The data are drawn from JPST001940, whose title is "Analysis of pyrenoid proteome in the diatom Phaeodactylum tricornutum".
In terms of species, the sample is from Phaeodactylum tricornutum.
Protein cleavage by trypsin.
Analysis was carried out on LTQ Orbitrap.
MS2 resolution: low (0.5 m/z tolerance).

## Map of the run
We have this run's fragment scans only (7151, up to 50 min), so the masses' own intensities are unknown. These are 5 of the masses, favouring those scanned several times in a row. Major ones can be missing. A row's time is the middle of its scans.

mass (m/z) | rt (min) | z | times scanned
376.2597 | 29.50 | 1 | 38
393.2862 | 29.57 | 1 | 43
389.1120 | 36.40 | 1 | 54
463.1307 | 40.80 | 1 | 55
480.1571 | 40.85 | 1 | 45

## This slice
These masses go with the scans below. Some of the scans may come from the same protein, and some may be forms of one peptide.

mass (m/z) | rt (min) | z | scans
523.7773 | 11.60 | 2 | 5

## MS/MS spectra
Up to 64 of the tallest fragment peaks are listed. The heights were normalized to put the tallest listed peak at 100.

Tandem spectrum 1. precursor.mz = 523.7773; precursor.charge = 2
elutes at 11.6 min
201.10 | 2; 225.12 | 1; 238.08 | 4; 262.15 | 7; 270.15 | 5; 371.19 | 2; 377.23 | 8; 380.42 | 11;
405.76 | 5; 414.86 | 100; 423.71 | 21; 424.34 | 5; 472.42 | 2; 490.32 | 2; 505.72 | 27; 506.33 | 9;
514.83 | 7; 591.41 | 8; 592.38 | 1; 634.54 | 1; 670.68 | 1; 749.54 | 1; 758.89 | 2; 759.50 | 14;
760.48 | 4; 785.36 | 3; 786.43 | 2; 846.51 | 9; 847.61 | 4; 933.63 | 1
First choice: ISSPELSASR (good)
Source protein: SOUL heme-binding protein (PHATRDRAFT_37136, B7G284)
Marked peaks: 201.10 -> b2 | 262.15 -> y2 | 270.15 -> b3-H2O | 371.19 -> y7-H2O^2 | 380.42 -> y7^2 | 414.86 -> y8-H2O^2 | 423.71 -> y8^2 | 514.83 -> precursor-H2O^2 | 759.50 -> y7 | 760.48 -> y7 M+1 | 785.36 -> b8 | 786.43 -> b8 M+1 | 846.51 -> y8 | 847.61 -> y8 M+1

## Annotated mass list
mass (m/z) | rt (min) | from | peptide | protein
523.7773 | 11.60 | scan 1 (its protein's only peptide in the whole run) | ISSPELSASR | SOUL heme-binding protein (B7G284) (rests on one peptide)